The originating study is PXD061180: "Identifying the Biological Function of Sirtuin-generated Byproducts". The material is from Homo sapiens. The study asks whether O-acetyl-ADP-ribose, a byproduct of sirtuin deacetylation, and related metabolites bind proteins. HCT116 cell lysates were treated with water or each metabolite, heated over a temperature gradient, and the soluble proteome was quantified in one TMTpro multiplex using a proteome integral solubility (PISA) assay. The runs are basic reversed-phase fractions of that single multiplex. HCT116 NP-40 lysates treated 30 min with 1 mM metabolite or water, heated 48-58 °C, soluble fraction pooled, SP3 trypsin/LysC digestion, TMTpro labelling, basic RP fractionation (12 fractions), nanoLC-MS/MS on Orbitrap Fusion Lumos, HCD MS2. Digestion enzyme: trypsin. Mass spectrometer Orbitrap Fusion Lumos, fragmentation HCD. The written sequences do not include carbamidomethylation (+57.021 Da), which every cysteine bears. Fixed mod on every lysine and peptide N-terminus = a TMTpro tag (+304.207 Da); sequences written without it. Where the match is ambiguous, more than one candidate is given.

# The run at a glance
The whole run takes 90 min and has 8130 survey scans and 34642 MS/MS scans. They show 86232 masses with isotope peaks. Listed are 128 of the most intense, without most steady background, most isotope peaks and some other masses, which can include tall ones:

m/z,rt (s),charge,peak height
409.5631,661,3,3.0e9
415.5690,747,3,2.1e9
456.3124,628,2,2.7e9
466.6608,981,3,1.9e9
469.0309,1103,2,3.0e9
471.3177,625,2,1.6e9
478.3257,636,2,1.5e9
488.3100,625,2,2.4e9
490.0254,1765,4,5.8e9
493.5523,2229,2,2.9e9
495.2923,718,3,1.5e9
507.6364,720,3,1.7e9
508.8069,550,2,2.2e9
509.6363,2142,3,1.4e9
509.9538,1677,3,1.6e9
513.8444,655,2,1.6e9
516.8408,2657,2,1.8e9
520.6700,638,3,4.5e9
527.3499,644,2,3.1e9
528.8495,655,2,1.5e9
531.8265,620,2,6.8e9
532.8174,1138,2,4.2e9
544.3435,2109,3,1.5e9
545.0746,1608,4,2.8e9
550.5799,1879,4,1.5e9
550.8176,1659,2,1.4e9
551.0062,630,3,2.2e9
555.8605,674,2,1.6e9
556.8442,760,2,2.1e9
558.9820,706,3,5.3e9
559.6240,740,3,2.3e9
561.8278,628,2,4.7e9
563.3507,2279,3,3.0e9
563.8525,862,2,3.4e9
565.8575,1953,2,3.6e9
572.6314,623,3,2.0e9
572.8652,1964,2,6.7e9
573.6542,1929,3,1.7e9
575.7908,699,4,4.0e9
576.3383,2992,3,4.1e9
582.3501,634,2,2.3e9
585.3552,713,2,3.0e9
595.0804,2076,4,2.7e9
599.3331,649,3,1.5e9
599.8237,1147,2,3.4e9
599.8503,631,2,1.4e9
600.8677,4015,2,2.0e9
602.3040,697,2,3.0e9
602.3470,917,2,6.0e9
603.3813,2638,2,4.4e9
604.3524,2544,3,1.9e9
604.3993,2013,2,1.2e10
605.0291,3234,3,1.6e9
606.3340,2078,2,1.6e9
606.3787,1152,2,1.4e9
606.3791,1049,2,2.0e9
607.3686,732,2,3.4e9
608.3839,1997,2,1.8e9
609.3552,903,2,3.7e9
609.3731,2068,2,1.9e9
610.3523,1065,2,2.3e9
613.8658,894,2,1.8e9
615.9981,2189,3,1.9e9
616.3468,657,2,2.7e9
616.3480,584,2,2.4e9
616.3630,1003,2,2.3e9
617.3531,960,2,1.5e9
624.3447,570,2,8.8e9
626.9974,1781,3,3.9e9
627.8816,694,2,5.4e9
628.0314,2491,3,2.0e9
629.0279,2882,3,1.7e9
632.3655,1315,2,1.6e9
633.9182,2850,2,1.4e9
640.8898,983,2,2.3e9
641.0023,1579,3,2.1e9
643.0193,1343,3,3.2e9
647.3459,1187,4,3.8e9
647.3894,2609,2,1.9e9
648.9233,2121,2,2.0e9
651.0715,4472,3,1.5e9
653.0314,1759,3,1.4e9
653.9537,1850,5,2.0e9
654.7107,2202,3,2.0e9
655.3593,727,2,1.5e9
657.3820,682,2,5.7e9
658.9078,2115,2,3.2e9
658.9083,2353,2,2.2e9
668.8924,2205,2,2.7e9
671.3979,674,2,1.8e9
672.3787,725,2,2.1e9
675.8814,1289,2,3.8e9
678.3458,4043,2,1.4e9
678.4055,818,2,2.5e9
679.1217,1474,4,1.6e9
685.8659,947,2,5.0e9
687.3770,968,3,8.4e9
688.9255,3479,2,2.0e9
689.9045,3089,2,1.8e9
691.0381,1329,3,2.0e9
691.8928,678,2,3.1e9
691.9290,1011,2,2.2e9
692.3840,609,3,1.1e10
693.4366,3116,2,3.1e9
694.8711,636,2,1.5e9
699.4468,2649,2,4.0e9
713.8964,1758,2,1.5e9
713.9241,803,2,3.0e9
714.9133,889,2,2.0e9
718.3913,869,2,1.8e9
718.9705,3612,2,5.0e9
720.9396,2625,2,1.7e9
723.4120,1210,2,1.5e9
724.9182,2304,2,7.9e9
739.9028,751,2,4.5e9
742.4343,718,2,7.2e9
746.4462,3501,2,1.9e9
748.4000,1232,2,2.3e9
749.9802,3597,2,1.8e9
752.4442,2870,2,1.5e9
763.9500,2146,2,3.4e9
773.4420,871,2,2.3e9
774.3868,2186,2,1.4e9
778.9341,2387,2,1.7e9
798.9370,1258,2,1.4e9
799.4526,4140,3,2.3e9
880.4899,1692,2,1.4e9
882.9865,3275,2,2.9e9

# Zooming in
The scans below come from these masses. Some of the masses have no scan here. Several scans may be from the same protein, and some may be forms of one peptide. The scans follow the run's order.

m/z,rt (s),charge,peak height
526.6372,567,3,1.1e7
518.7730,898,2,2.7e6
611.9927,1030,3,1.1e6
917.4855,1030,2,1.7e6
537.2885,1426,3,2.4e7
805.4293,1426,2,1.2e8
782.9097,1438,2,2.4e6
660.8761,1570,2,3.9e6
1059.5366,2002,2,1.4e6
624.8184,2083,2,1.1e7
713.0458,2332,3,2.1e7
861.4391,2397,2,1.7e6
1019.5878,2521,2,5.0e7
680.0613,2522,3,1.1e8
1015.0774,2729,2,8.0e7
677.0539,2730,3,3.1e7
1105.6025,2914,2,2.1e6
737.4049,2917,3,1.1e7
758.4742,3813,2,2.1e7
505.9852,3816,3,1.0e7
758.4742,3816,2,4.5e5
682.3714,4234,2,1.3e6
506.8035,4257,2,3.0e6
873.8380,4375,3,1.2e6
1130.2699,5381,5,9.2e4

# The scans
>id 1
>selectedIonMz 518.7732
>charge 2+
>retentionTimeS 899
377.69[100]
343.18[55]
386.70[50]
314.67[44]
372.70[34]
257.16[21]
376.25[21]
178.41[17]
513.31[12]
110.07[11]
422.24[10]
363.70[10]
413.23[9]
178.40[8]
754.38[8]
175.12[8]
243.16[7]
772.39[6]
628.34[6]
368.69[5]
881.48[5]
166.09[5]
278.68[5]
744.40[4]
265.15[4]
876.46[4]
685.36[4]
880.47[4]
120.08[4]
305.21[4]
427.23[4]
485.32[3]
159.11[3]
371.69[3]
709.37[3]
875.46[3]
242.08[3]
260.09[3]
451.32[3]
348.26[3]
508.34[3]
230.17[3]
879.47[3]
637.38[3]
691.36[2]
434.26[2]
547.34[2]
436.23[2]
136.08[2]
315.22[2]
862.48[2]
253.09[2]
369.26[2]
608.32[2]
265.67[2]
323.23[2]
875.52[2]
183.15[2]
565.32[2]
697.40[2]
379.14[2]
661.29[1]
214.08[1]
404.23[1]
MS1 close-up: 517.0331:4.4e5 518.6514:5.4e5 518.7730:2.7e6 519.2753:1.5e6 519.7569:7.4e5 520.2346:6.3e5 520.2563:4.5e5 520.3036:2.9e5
What each peak is: y1 (166.09), y2 (265.15), y6 (661.29), b1 (376.25), b2 (513.31), b3 (628.34), b4 (685.36), b4^2 (343.18), b5 (772.39), b5^2 (386.70), b6^2 (436.23), b5-H2O (754.38), b5-H2O^2 (377.69), b6-H2O^2 (427.23), a1 (348.26), a2 (485.32), a5 (744.40), internal DGS-H2O (242.08), internal HD (253.09), internal DGS (260.09), immonium H (110.07), immonium F (120.08), tag ion (305.21)
First choice: AHDGSVF, probability 0.98
Protein: Echinoderm microtubule-associated protein-like 4 (EML4, Q9HC35)

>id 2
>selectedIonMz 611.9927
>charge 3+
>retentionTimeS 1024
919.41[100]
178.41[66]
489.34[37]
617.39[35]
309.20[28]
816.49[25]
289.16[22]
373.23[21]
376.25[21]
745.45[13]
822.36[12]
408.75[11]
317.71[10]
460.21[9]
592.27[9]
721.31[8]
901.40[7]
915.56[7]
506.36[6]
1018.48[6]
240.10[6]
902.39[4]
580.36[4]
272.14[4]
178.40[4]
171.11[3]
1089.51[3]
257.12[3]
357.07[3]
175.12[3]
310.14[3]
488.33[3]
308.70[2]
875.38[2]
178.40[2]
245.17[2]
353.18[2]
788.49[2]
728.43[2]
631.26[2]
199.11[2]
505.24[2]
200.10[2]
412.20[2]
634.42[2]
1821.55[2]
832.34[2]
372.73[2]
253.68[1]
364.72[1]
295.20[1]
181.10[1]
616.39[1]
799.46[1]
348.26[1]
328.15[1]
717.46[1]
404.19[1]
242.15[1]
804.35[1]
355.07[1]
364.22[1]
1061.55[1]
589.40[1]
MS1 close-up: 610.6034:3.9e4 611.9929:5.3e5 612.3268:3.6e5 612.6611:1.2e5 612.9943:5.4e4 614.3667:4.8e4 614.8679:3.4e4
What each peak is: y1 (175.12), y2 (289.16), y3 (404.19), y4 (505.24), y5 (592.27), y6 (721.31), y7 (822.36), y8 (919.41), y8^2 (460.21), y9 (1018.48), y10 (1089.51), b1 (376.25), b2 (489.34), b3 (617.39), b4 (745.45), b5 (816.49), b6 (915.56), y2-NH3 (272.14), y7-H2O (804.35), y8-H2O (901.40), y8-NH3 (902.39), b4-NH3 (728.43), b5-NH3 (799.46), a1 (348.26), a3 (589.40), a4 (717.46), a5 (788.49), internal AV (171.11), internal PT-H2O (181.10), internal PT (199.11), internal QA (200.10), internal LQ (242.15), internal QQ (257.12), internal PTE-H2O (310.14), internal PTE (328.15), internal PTESTD (631.26)
First choice: ALQQAVPTESTDNR, probability 0.99
Protein: Eukaryotic translation initiation factor 4 gamma 1 (EIF4G1, Q04637)

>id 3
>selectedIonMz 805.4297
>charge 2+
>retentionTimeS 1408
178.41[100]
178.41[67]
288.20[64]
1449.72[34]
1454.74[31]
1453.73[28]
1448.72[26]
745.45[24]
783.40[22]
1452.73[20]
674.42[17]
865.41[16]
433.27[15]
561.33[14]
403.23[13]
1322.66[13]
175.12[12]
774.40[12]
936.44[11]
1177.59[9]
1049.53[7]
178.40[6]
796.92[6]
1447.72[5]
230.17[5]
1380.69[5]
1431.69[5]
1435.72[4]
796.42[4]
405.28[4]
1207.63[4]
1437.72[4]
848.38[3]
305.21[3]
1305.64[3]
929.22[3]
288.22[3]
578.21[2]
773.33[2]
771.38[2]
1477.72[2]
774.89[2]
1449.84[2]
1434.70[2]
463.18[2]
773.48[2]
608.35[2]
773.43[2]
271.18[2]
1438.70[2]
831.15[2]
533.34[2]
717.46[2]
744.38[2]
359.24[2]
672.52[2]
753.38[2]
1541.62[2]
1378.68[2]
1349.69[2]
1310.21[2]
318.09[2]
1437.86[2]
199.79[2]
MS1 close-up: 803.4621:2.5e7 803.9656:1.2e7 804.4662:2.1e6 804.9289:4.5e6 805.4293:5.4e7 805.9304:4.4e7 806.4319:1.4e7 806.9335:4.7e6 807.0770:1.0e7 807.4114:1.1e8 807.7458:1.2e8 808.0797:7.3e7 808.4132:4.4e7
What each peak is: y1 (175.12), y2 (288.20), y3 (403.23), y7 (865.41), y8 (936.44), y9 (1049.53), y10 (1177.59), b1 (433.27), b2 (561.33), b3 (674.42), b4 (745.45), b8 (1207.63), b9 (1322.66), y2-NH3 (271.18), y7-NH3 (848.38), b9-NH3 (1305.64), a1 (405.28), a2 (533.34), a4 (717.46), prec-H2O^2 (796.42), prec-NH3^2 (796.92), internal SDD (318.09), internal PYSD (463.18), internal PYSDD (578.21), tag ion (305.21)
First choice: QQLAPYSDDLR, probability 0.99
Protein: Apolipoprotein A-I (APOA1, P15497, Bos taurus), a common contaminant

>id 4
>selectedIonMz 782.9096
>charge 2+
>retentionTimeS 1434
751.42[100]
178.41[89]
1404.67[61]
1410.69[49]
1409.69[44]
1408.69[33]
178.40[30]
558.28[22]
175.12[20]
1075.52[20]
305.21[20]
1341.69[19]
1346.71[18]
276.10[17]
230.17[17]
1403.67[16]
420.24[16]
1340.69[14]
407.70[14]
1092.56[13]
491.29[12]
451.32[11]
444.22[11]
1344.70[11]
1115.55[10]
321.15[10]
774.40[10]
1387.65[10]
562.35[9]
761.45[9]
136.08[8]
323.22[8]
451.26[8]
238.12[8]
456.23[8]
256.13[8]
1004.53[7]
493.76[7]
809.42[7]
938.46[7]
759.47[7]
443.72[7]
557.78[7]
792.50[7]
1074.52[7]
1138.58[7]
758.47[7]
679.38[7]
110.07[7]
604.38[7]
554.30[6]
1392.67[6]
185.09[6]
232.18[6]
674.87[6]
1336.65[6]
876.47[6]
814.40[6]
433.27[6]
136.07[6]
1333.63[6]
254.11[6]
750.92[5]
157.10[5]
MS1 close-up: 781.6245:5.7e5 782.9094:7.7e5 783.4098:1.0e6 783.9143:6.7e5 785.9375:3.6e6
What each peak is: y1 (175.12), y3 (451.26), y5 (679.38), y8 (1074.52), b1 (491.29), b4^2 (443.72), b6^2 (557.78), y2-NH3 (321.15), immonium H (110.07), immonium Y (136.08), tag ion (305.21)
First choice: WHEEVEIYR, probability 0.90
Protein: Apolipoprotein A-I (APOA1, P15497, Bos taurus), a common contaminant

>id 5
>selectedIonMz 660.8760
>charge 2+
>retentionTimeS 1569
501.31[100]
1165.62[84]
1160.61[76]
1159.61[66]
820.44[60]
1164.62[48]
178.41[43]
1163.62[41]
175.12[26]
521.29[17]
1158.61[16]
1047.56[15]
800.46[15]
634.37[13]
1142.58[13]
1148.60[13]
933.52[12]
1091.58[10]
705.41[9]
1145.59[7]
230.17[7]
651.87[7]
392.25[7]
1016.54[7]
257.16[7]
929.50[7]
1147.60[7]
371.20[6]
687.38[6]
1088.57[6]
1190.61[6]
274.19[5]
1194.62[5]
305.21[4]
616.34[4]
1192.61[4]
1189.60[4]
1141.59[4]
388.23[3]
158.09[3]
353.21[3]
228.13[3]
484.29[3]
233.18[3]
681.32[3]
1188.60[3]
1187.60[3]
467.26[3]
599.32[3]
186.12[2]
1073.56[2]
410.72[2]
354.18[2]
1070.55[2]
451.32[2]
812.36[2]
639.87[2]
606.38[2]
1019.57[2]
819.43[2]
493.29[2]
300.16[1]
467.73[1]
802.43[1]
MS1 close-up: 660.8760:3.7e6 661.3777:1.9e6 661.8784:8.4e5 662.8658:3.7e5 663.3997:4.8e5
What each peak is: y1 (175.12), y2 (274.19), y3 (388.23), y4 (501.31), y5 (616.34), y6 (687.38), y7 (800.46), y8 (929.50), b1 (392.25), b2 (521.29), b3 (634.37), b4 (705.41), b5 (820.44), b6 (933.52), b7 (1047.56), y1-NH3 (158.09), y2-NH3 (257.16), y3-NH3 (371.20), y4-NH3 (484.29), y5-NH3 (599.32), b5-H2O (802.43), a2 (493.29), a3 (606.38), a7 (1019.57), prec-H2O^2 (651.87), internal IAD (300.16), tag ion (305.21)
First choice: SEIADLNVR, probability 0.99
Protein: Keratin, type II cytoskeletal 80 (KRT80, Q6KB66) (or a close relative), a common contaminant

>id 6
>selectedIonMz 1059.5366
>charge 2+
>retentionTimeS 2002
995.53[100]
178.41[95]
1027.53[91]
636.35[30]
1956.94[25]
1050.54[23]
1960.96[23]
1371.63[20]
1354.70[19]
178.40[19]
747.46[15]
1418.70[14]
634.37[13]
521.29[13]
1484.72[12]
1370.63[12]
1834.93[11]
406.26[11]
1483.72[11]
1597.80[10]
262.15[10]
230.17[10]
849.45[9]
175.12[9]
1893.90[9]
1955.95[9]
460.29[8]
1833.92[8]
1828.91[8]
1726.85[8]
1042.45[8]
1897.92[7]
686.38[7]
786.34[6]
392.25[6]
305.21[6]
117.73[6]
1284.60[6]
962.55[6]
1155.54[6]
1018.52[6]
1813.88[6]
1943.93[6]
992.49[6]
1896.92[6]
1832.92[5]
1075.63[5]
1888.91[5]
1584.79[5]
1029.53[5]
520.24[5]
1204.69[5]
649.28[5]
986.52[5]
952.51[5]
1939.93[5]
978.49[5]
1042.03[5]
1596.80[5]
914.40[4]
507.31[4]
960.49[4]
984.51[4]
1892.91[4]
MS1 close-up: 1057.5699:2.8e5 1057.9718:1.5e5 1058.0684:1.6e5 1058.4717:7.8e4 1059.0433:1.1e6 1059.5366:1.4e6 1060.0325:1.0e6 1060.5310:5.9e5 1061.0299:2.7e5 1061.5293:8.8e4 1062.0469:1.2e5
What each peak is: y1 (175.12), y2 (262.15), y4 (520.24), y5 (649.28), y6 (786.34), y7 (914.40), y8 (1042.45), y9 (1155.54), y11 (1370.63), y12 (1483.72), y13 (1596.80), b1 (392.25), b2 (521.29), b3 (634.37), b4 (747.46), b6 (962.55), b7 (1075.63), prec-NH3^2 (1050.54), tag ion (305.21), y11 iso1 (1371.63), y12 iso1 (1484.72), y13 iso1 (1597.80)
First choice: SELLSQLQQHEEESR via the M+1 peak, probability 0.55; or SELLSQLQ(deam)QHEEESR, probability 0.20; or SELLSQ(deam)LQQHEEESR, probability 0.15
Protein: Small ribosomal subunit protein mS31 (MRPS31, Q92665)

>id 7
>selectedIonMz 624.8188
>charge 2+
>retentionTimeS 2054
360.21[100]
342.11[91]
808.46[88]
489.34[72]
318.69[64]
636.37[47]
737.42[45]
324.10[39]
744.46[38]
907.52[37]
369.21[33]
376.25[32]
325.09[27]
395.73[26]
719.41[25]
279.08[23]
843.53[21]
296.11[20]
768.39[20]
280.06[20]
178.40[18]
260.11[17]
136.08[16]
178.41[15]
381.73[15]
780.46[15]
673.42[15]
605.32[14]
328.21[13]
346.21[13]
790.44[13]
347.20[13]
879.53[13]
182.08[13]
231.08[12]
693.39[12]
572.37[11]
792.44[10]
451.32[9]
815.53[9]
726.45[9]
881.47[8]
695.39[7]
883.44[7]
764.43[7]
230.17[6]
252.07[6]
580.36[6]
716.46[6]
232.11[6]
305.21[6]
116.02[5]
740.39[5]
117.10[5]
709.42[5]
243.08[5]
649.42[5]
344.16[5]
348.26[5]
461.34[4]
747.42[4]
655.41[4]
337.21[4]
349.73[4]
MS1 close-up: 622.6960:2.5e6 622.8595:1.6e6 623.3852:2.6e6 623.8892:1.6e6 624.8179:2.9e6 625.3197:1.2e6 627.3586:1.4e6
What each peak is: y1 (182.08), y2 (342.11), b1 (376.25), b2 (489.34), b3 (636.37), b4 (737.42), b5 (808.46), b6 (907.52), y2-H2O (324.10), b3-CH4SO (572.37), b4-CH4SO (673.42), b4-H2O (719.41), b5-CH4SO (744.46), b5-H2O (790.44), b6-CH4SO (843.53), a1 (348.26), a2 (461.34), a4 (709.42), a5 (780.46), a6 (879.53), immonium Y (136.08), tag ion (305.21)
First choice: ALM(ox)TAVCY, probability 0.99
Protein: Eukaryotic translation initiation factor 4 gamma 1 (EIF4G1, Q04637)

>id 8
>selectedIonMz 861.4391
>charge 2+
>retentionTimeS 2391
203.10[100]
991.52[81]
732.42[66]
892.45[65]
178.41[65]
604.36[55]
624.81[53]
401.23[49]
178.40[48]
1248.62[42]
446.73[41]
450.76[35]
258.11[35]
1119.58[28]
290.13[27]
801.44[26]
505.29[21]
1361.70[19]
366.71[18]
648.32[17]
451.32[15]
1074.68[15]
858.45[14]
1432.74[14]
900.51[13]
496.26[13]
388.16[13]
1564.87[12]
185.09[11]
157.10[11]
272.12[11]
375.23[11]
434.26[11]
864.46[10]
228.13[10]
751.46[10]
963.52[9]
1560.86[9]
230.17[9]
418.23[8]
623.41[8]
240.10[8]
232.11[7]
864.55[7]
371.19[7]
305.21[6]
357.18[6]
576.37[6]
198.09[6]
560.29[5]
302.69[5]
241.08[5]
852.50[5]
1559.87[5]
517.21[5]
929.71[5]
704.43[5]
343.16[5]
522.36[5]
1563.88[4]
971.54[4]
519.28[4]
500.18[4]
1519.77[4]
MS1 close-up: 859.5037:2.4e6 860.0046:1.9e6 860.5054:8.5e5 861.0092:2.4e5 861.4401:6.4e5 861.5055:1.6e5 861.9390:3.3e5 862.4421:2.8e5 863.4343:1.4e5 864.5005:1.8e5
What each peak is: y2 (203.10), y3 (290.13), b1 (434.26), b2 (505.29), b3 (604.36), b4 (732.42), b5 (892.45), b6 (991.52), b7 (1119.58), b8 (1248.62), b9 (1361.70), b10 (1432.74), b11 (1519.77), y2-H2O (185.09), y3-H2O (272.12), y4-H2O (343.16), a3 (576.37), a4 (704.43), a5 (864.46), a6 (963.52), internal VQ (228.13), internal QE-H2O (240.10), internal QE (258.11), internal VQE (357.18), internal QEL (371.19), internal VQC (388.16), internal CVQE (517.21), tag ion (305.21)
First choice: EAVQCVQELASPS, probability 0.99
Protein: Eukaryotic translation initiation factor 4 gamma 1 (EIF4G1, Q04637)

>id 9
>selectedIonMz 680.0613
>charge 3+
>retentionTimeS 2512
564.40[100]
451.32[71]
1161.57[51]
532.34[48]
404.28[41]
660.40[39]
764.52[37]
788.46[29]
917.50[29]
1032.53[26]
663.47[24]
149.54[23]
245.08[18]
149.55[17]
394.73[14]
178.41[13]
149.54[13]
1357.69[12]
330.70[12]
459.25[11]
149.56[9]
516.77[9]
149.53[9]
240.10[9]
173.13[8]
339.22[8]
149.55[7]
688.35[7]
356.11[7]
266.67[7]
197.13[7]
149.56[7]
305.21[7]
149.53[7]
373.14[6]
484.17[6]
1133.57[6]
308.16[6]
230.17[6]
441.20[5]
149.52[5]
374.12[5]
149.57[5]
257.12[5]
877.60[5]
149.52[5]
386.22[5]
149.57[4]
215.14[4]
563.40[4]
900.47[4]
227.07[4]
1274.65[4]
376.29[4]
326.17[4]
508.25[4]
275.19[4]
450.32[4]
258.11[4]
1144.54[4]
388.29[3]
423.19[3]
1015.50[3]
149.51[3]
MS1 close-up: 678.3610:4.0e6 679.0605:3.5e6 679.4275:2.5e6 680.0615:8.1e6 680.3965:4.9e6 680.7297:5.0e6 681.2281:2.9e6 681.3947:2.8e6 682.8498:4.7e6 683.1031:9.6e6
What each peak is: y1 (451.32), y2 (564.40), y3 (663.47), y4 (764.52), y5 (877.60), b1 (404.28), b2 (532.34), b3 (660.40), b4 (788.46), b5 (917.50), b6 (1032.53), b7 (1161.57), b8 (1274.65), b5-NH3 (900.47), b6-NH3 (1015.50), b7-NH3 (1144.54), b9-H2O (1357.69), a1 (376.29), a7 (1133.57), internal IT-H2O (197.13), internal IT (215.14), internal ED-H2O (227.07), internal QE-H2O (240.10), internal ED (245.08), internal QQ (257.12), internal QE (258.11), internal EDE-H2O (356.11), internal QED (373.14), internal EDE (374.12), tag ion (305.21)
First choice: VQQQEDEITVLK, probability 0.99
Protein: Echinoderm microtubule-associated protein-like 4 (EML4, Q9HC35)

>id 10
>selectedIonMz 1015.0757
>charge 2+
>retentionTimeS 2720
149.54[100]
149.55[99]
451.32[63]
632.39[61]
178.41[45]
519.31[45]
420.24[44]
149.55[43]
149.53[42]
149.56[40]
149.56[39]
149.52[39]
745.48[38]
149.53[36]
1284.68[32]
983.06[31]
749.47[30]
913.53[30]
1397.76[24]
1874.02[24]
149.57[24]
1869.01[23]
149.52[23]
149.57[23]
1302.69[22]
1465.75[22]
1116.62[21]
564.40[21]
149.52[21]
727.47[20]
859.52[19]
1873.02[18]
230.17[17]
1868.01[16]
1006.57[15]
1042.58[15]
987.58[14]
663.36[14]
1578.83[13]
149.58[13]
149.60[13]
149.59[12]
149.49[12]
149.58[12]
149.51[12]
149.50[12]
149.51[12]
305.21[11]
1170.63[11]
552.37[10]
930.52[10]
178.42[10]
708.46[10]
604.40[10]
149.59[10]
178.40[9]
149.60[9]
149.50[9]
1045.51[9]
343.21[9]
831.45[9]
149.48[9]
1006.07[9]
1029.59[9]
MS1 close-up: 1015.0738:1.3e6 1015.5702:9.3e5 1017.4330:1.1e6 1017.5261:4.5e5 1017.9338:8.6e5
What each peak is: y1 (451.32), y2 (564.40), y3 (727.47), y5 (913.53), y6 (1042.58), y7 (1170.63), y8 (1284.68), y9 (1397.76), b1 (420.24), b2 (519.31), b3 (632.39), b4 (745.48), b5 (859.52), b6 (987.58), b7 (1116.62), b9 (1302.69), b10 (1465.75), b11 (1578.83), a3 (604.40), prec-H2O^2 (1006.07), prec-NH3^2 (1006.57), tag ion (305.21)
First choice: DVIINQEGEYIK, probability 0.99
Protein: Echinoderm microtubule-associated protein-like 4 (EML4, Q9HC35)

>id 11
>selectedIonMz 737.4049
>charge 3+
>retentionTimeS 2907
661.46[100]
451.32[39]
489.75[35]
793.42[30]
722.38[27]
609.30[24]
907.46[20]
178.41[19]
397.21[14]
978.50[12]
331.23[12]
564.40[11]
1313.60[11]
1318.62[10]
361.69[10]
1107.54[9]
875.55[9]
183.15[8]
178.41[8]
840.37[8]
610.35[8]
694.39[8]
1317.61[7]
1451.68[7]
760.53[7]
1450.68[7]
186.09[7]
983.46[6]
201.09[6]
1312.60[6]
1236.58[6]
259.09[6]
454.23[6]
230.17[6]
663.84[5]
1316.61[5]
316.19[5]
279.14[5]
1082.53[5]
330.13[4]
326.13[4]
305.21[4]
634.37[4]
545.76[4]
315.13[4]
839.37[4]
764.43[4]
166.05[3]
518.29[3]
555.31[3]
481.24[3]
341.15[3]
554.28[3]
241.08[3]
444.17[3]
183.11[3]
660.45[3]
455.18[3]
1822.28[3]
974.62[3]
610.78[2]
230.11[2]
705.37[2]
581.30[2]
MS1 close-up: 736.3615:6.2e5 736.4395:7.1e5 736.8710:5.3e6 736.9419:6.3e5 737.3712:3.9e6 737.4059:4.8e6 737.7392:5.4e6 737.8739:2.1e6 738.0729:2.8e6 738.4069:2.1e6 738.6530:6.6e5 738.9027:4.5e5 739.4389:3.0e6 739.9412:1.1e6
What each peak is: y1 (451.32), y2 (564.40), y3 (661.46), y3^2 (331.23), y4 (760.53), y5 (875.55), y6 (974.62), b3 (609.30), b4 (722.38), b5 (793.42), b6 (907.46), b7 (978.50), b8 (1107.54), b9 (1236.58), b11 (1450.68), b10-NH3 (1318.62), a3 (581.30), a4 (694.39), internal AN (186.09), internal AE (201.09), internal EE-H2O (241.08), internal EE (259.09), internal NAE (315.13), internal AEE (330.13), internal NAEE (444.17), tag ion (305.21), b11 iso1 (1451.68)
First choice: GSCIANAEEVDVPIK, probability 0.99
Protein: Ephrin type-B receptor 2 (EPHB2, P29323)

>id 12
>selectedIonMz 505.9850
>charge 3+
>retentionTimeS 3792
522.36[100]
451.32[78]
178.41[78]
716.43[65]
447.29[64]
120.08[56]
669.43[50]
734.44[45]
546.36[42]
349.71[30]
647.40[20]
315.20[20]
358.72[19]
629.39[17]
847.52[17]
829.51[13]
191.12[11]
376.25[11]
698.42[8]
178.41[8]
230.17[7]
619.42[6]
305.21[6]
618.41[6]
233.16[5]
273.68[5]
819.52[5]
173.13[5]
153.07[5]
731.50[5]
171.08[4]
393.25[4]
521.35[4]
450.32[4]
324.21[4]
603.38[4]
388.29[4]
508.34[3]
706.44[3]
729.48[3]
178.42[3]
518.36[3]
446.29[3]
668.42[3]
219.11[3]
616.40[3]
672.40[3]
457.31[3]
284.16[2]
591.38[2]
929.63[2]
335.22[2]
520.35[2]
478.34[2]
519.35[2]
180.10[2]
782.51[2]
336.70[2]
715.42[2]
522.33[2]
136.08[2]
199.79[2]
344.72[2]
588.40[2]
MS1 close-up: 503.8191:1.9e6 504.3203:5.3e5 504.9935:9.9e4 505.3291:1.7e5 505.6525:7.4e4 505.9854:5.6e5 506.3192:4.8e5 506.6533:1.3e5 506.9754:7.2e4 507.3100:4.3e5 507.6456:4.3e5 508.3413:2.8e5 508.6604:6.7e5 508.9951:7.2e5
What each peak is: y1 (451.32), y2 (522.36), y3 (669.43), y3^2 (335.22), y4 (782.51), b1 (376.25), b2 (447.29), b3 (546.36), b4 (647.40), b5 (734.44), b6 (847.52), b4-H2O (629.39), b5-H2O (716.43), b6-H2O (829.51), a3 (518.36), a5 (706.44), a6 (819.52), internal FA-CO (191.12), internal FA (219.11), immonium F (120.08), tag ion (305.21)
First choice: AAVTSLFAK, probability 0.99
Protein: Hemoglobin fetal subunit beta (P02081, Bos taurus) (or a close relative), a common contaminant

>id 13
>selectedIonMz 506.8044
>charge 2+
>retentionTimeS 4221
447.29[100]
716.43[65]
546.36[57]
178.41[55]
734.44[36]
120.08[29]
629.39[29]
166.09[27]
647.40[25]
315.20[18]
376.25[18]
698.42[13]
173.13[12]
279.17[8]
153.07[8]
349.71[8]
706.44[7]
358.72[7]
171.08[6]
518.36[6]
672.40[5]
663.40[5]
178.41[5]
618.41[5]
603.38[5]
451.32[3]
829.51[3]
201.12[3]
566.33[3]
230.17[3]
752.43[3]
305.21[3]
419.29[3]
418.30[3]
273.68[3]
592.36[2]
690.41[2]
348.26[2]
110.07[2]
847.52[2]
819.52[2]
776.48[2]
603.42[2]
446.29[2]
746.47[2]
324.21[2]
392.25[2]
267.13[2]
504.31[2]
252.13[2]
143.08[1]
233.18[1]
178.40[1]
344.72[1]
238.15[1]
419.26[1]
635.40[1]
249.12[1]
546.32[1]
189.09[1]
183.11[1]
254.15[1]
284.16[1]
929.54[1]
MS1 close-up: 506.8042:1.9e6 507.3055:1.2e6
Against scan 12, this peptide measures about 503.34 Da lighter. The peaks in common include scan 12's b1, b2, b3, b4, b5 and b6. Shifted by that mass: scan 12's y3 to 166.09 (y1 here), y4 to 279.17 (y2 here).
What each peak is: y1 (166.09), y2 (279.17), b1 (376.25), b2 (447.29), b3 (546.36), b4 (647.40), b5 (734.44), b6 (847.52), b4-H2O (629.39), b5-H2O (716.43), b6-H2O (829.51), a1 (348.26), a2 (419.29), a3 (518.36), a5 (706.44), a6 (819.52), internal TS-H2O (171.08), internal VT-CO (173.13), internal VT-H2O (183.11), internal TS (189.09), internal VT (201.12), immonium F (120.08), tag ion (305.21)
First choice: AAVTSLF, probability 0.99
Protein: Hemoglobin fetal subunit beta (P02081, Bos taurus) (or a close relative), a common contaminant

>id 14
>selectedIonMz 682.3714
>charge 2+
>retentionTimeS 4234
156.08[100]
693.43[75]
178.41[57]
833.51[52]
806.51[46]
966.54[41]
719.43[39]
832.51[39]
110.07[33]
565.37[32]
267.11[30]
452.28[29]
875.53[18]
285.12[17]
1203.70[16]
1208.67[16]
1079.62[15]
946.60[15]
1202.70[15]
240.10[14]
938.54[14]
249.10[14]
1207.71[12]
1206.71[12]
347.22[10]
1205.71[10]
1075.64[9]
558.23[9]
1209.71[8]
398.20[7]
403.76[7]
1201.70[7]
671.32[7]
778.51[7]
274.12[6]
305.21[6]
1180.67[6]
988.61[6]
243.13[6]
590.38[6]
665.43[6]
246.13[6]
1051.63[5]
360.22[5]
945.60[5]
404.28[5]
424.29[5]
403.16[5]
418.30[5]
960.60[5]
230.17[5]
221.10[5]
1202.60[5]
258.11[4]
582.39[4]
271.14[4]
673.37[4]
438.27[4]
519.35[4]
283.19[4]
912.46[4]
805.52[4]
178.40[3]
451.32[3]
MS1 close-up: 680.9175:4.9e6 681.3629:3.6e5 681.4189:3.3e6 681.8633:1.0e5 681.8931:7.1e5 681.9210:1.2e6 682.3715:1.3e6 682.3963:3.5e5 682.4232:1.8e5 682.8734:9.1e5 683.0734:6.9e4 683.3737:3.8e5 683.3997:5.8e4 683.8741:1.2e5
What each peak is: y1 (156.08), y2 (285.12), y3 (398.20), y4 (558.23), y5 (671.32), y7 (912.46), b1 (452.28), b2 (565.37), b3 (693.43), b4 (806.51), b5 (966.54), b6 (1079.62), b7 (1208.67), y2-H2O (267.11), a1 (424.29), a3 (665.43), a4 (778.51), a5 (938.54), a6 (1051.63), a7 (1180.67), prec-H2O^2 (673.37), internal LE (243.13), internal LC-CO (246.13), internal LC (274.12), internal CLE (403.16), immonium H (110.07), tag ion (305.21)
First choice: FLQLCLEH, probability 0.99
Protein: Protein Smaug homolog 1 (SAMD4A, Q9UPU9) (or a close relative)

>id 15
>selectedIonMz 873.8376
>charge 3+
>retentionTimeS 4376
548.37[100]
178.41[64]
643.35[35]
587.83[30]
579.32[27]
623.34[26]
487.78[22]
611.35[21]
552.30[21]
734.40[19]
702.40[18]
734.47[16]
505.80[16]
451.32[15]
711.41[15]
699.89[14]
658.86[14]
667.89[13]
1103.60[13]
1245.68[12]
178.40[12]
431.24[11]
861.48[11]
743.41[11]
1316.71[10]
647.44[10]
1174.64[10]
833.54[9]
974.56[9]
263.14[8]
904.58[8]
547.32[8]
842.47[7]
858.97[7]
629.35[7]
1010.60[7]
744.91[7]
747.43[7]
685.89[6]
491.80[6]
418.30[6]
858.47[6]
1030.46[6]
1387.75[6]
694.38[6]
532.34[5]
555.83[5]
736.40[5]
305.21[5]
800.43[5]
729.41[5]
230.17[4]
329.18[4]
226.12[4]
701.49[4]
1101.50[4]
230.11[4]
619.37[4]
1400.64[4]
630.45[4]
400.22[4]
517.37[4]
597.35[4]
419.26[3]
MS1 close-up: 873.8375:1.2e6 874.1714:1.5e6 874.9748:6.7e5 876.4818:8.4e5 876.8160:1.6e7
What each peak is: y1 (451.32), y2 (548.37), y3 (647.44), y4 (734.47), y5 (833.54), y6 (904.58), b1 (419.26), b2 (532.34), b3 (619.37), b4 (747.43), b5 (861.48), b6 (974.56), b7 (1103.60), b8 (1174.64), b9 (1245.68), b10 (1316.71), b11 (1387.75), internal LSQ (329.18), internal ATQV (400.22), tag ion (305.21)
First choice: NLSQNLEAAAATQVAVSVPK, probability 0.99
Protein: Eukaryotic translation initiation factor 4 gamma 1 (EIF4G1, Q04637)

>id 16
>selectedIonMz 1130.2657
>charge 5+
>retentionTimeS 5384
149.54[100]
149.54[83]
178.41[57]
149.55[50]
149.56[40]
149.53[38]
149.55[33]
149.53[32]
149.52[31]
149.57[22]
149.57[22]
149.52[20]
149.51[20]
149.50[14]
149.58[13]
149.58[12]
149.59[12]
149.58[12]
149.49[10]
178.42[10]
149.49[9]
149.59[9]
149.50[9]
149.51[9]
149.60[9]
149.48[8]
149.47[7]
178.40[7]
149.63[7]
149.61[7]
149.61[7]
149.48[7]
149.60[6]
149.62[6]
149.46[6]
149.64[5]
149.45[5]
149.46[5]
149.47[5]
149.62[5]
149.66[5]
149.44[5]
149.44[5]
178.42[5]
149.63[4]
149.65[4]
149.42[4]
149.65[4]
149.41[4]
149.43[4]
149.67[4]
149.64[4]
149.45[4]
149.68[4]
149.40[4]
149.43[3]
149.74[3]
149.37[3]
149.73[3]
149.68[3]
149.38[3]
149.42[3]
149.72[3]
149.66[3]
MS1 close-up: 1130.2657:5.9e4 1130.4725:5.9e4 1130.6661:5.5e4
What each peak is: no ion series assigned
First choice: unassigned

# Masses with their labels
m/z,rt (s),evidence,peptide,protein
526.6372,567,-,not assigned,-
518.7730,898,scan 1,AHDGSVF,EML4
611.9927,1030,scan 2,ALQQAVPTESTDNR,EIF4G1
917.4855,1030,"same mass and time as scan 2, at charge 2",ALQQAVPTESTDNR,EIF4G1
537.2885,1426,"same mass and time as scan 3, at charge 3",QQLAPYSDDLR,"APOA1 of Bos taurus, a contaminant"
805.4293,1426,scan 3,QQLAPYSDDLR,"APOA1 of Bos taurus, a contaminant"
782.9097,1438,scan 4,WHEEVEIYR,"APOA1 of Bos taurus, a contaminant"
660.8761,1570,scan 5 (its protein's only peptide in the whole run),SEIADLNVR,"KRT80 (or a close relative), a contaminant (rests on one peptide)"
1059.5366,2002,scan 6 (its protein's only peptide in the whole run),SELLSQLQQHEEESR via the M+1 peak (modification uncertain),MRPS31 (rests on one peptide)
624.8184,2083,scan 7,ALM(ox)TAVCY,EIF4G1
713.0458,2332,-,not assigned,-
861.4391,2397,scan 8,EAVQCVQELASPS,EIF4G1
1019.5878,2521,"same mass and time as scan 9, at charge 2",VQQQEDEITVLK,EML4
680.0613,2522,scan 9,VQQQEDEITVLK,EML4
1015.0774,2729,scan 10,DVIINQEGEYIK,EML4
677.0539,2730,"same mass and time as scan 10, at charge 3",DVIINQEGEYIK,EML4
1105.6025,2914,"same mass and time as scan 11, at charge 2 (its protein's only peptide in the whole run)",GSCIANAEEVDVPIK,EPHB2 (rests on one peptide)
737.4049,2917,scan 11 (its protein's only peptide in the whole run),GSCIANAEEVDVPIK,EPHB2 (rests on one peptide)
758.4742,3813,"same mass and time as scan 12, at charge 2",AAVTSLFAK,"Hemoglobin fetal subunit beta (P02081) of Bos taurus (or a close relative), a contaminant"
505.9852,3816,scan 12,AAVTSLFAK,"Hemoglobin fetal subunit beta (P02081) of Bos taurus (or a close relative), a contaminant"
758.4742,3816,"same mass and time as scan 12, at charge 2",AAVTSLFAK,"Hemoglobin fetal subunit beta (P02081) of Bos taurus (or a close relative), a contaminant"
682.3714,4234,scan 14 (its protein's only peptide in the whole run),FLQLCLEH,SAMD4A (or a close relative) (rests on one peptide)
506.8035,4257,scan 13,AAVTSLF,"Hemoglobin fetal subunit beta (P02081) of Bos taurus (or a close relative), a contaminant"
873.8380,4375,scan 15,NLSQNLEAAAATQVAVSVPK,EIF4G1
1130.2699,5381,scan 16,not assigned,-

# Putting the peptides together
- Scans 1, 9 and 10: 3 peptides of Echinoderm microtubule-associated protein-like 4 (EML4, Q9HC35). These scans cover residues 31-42, 217-228 and 507-513 of its 981 residues.
- Scans 2, 7, 8 and 15: 4 peptides of Eukaryotic translation initiation factor 4 gamma 1 (EIF4G1, Q04637). These scans cover residues 494-513, 1125-1138, 1261-1273 and 1481-1488 of its 1599 residues.
- Scans 3 and 4: 2 peptides of Apolipoprotein A-I (APOA1, P15497, Bos taurus), a common contaminant. These scans cover residues 131-139 and 184-194 of its 265 residues.
- Scans 12 and 13: 2 peptides of Hemoglobin fetal subunit beta (P02081, Bos taurus), a common contaminant. These scans cover residues 8-16 of its 145 residues.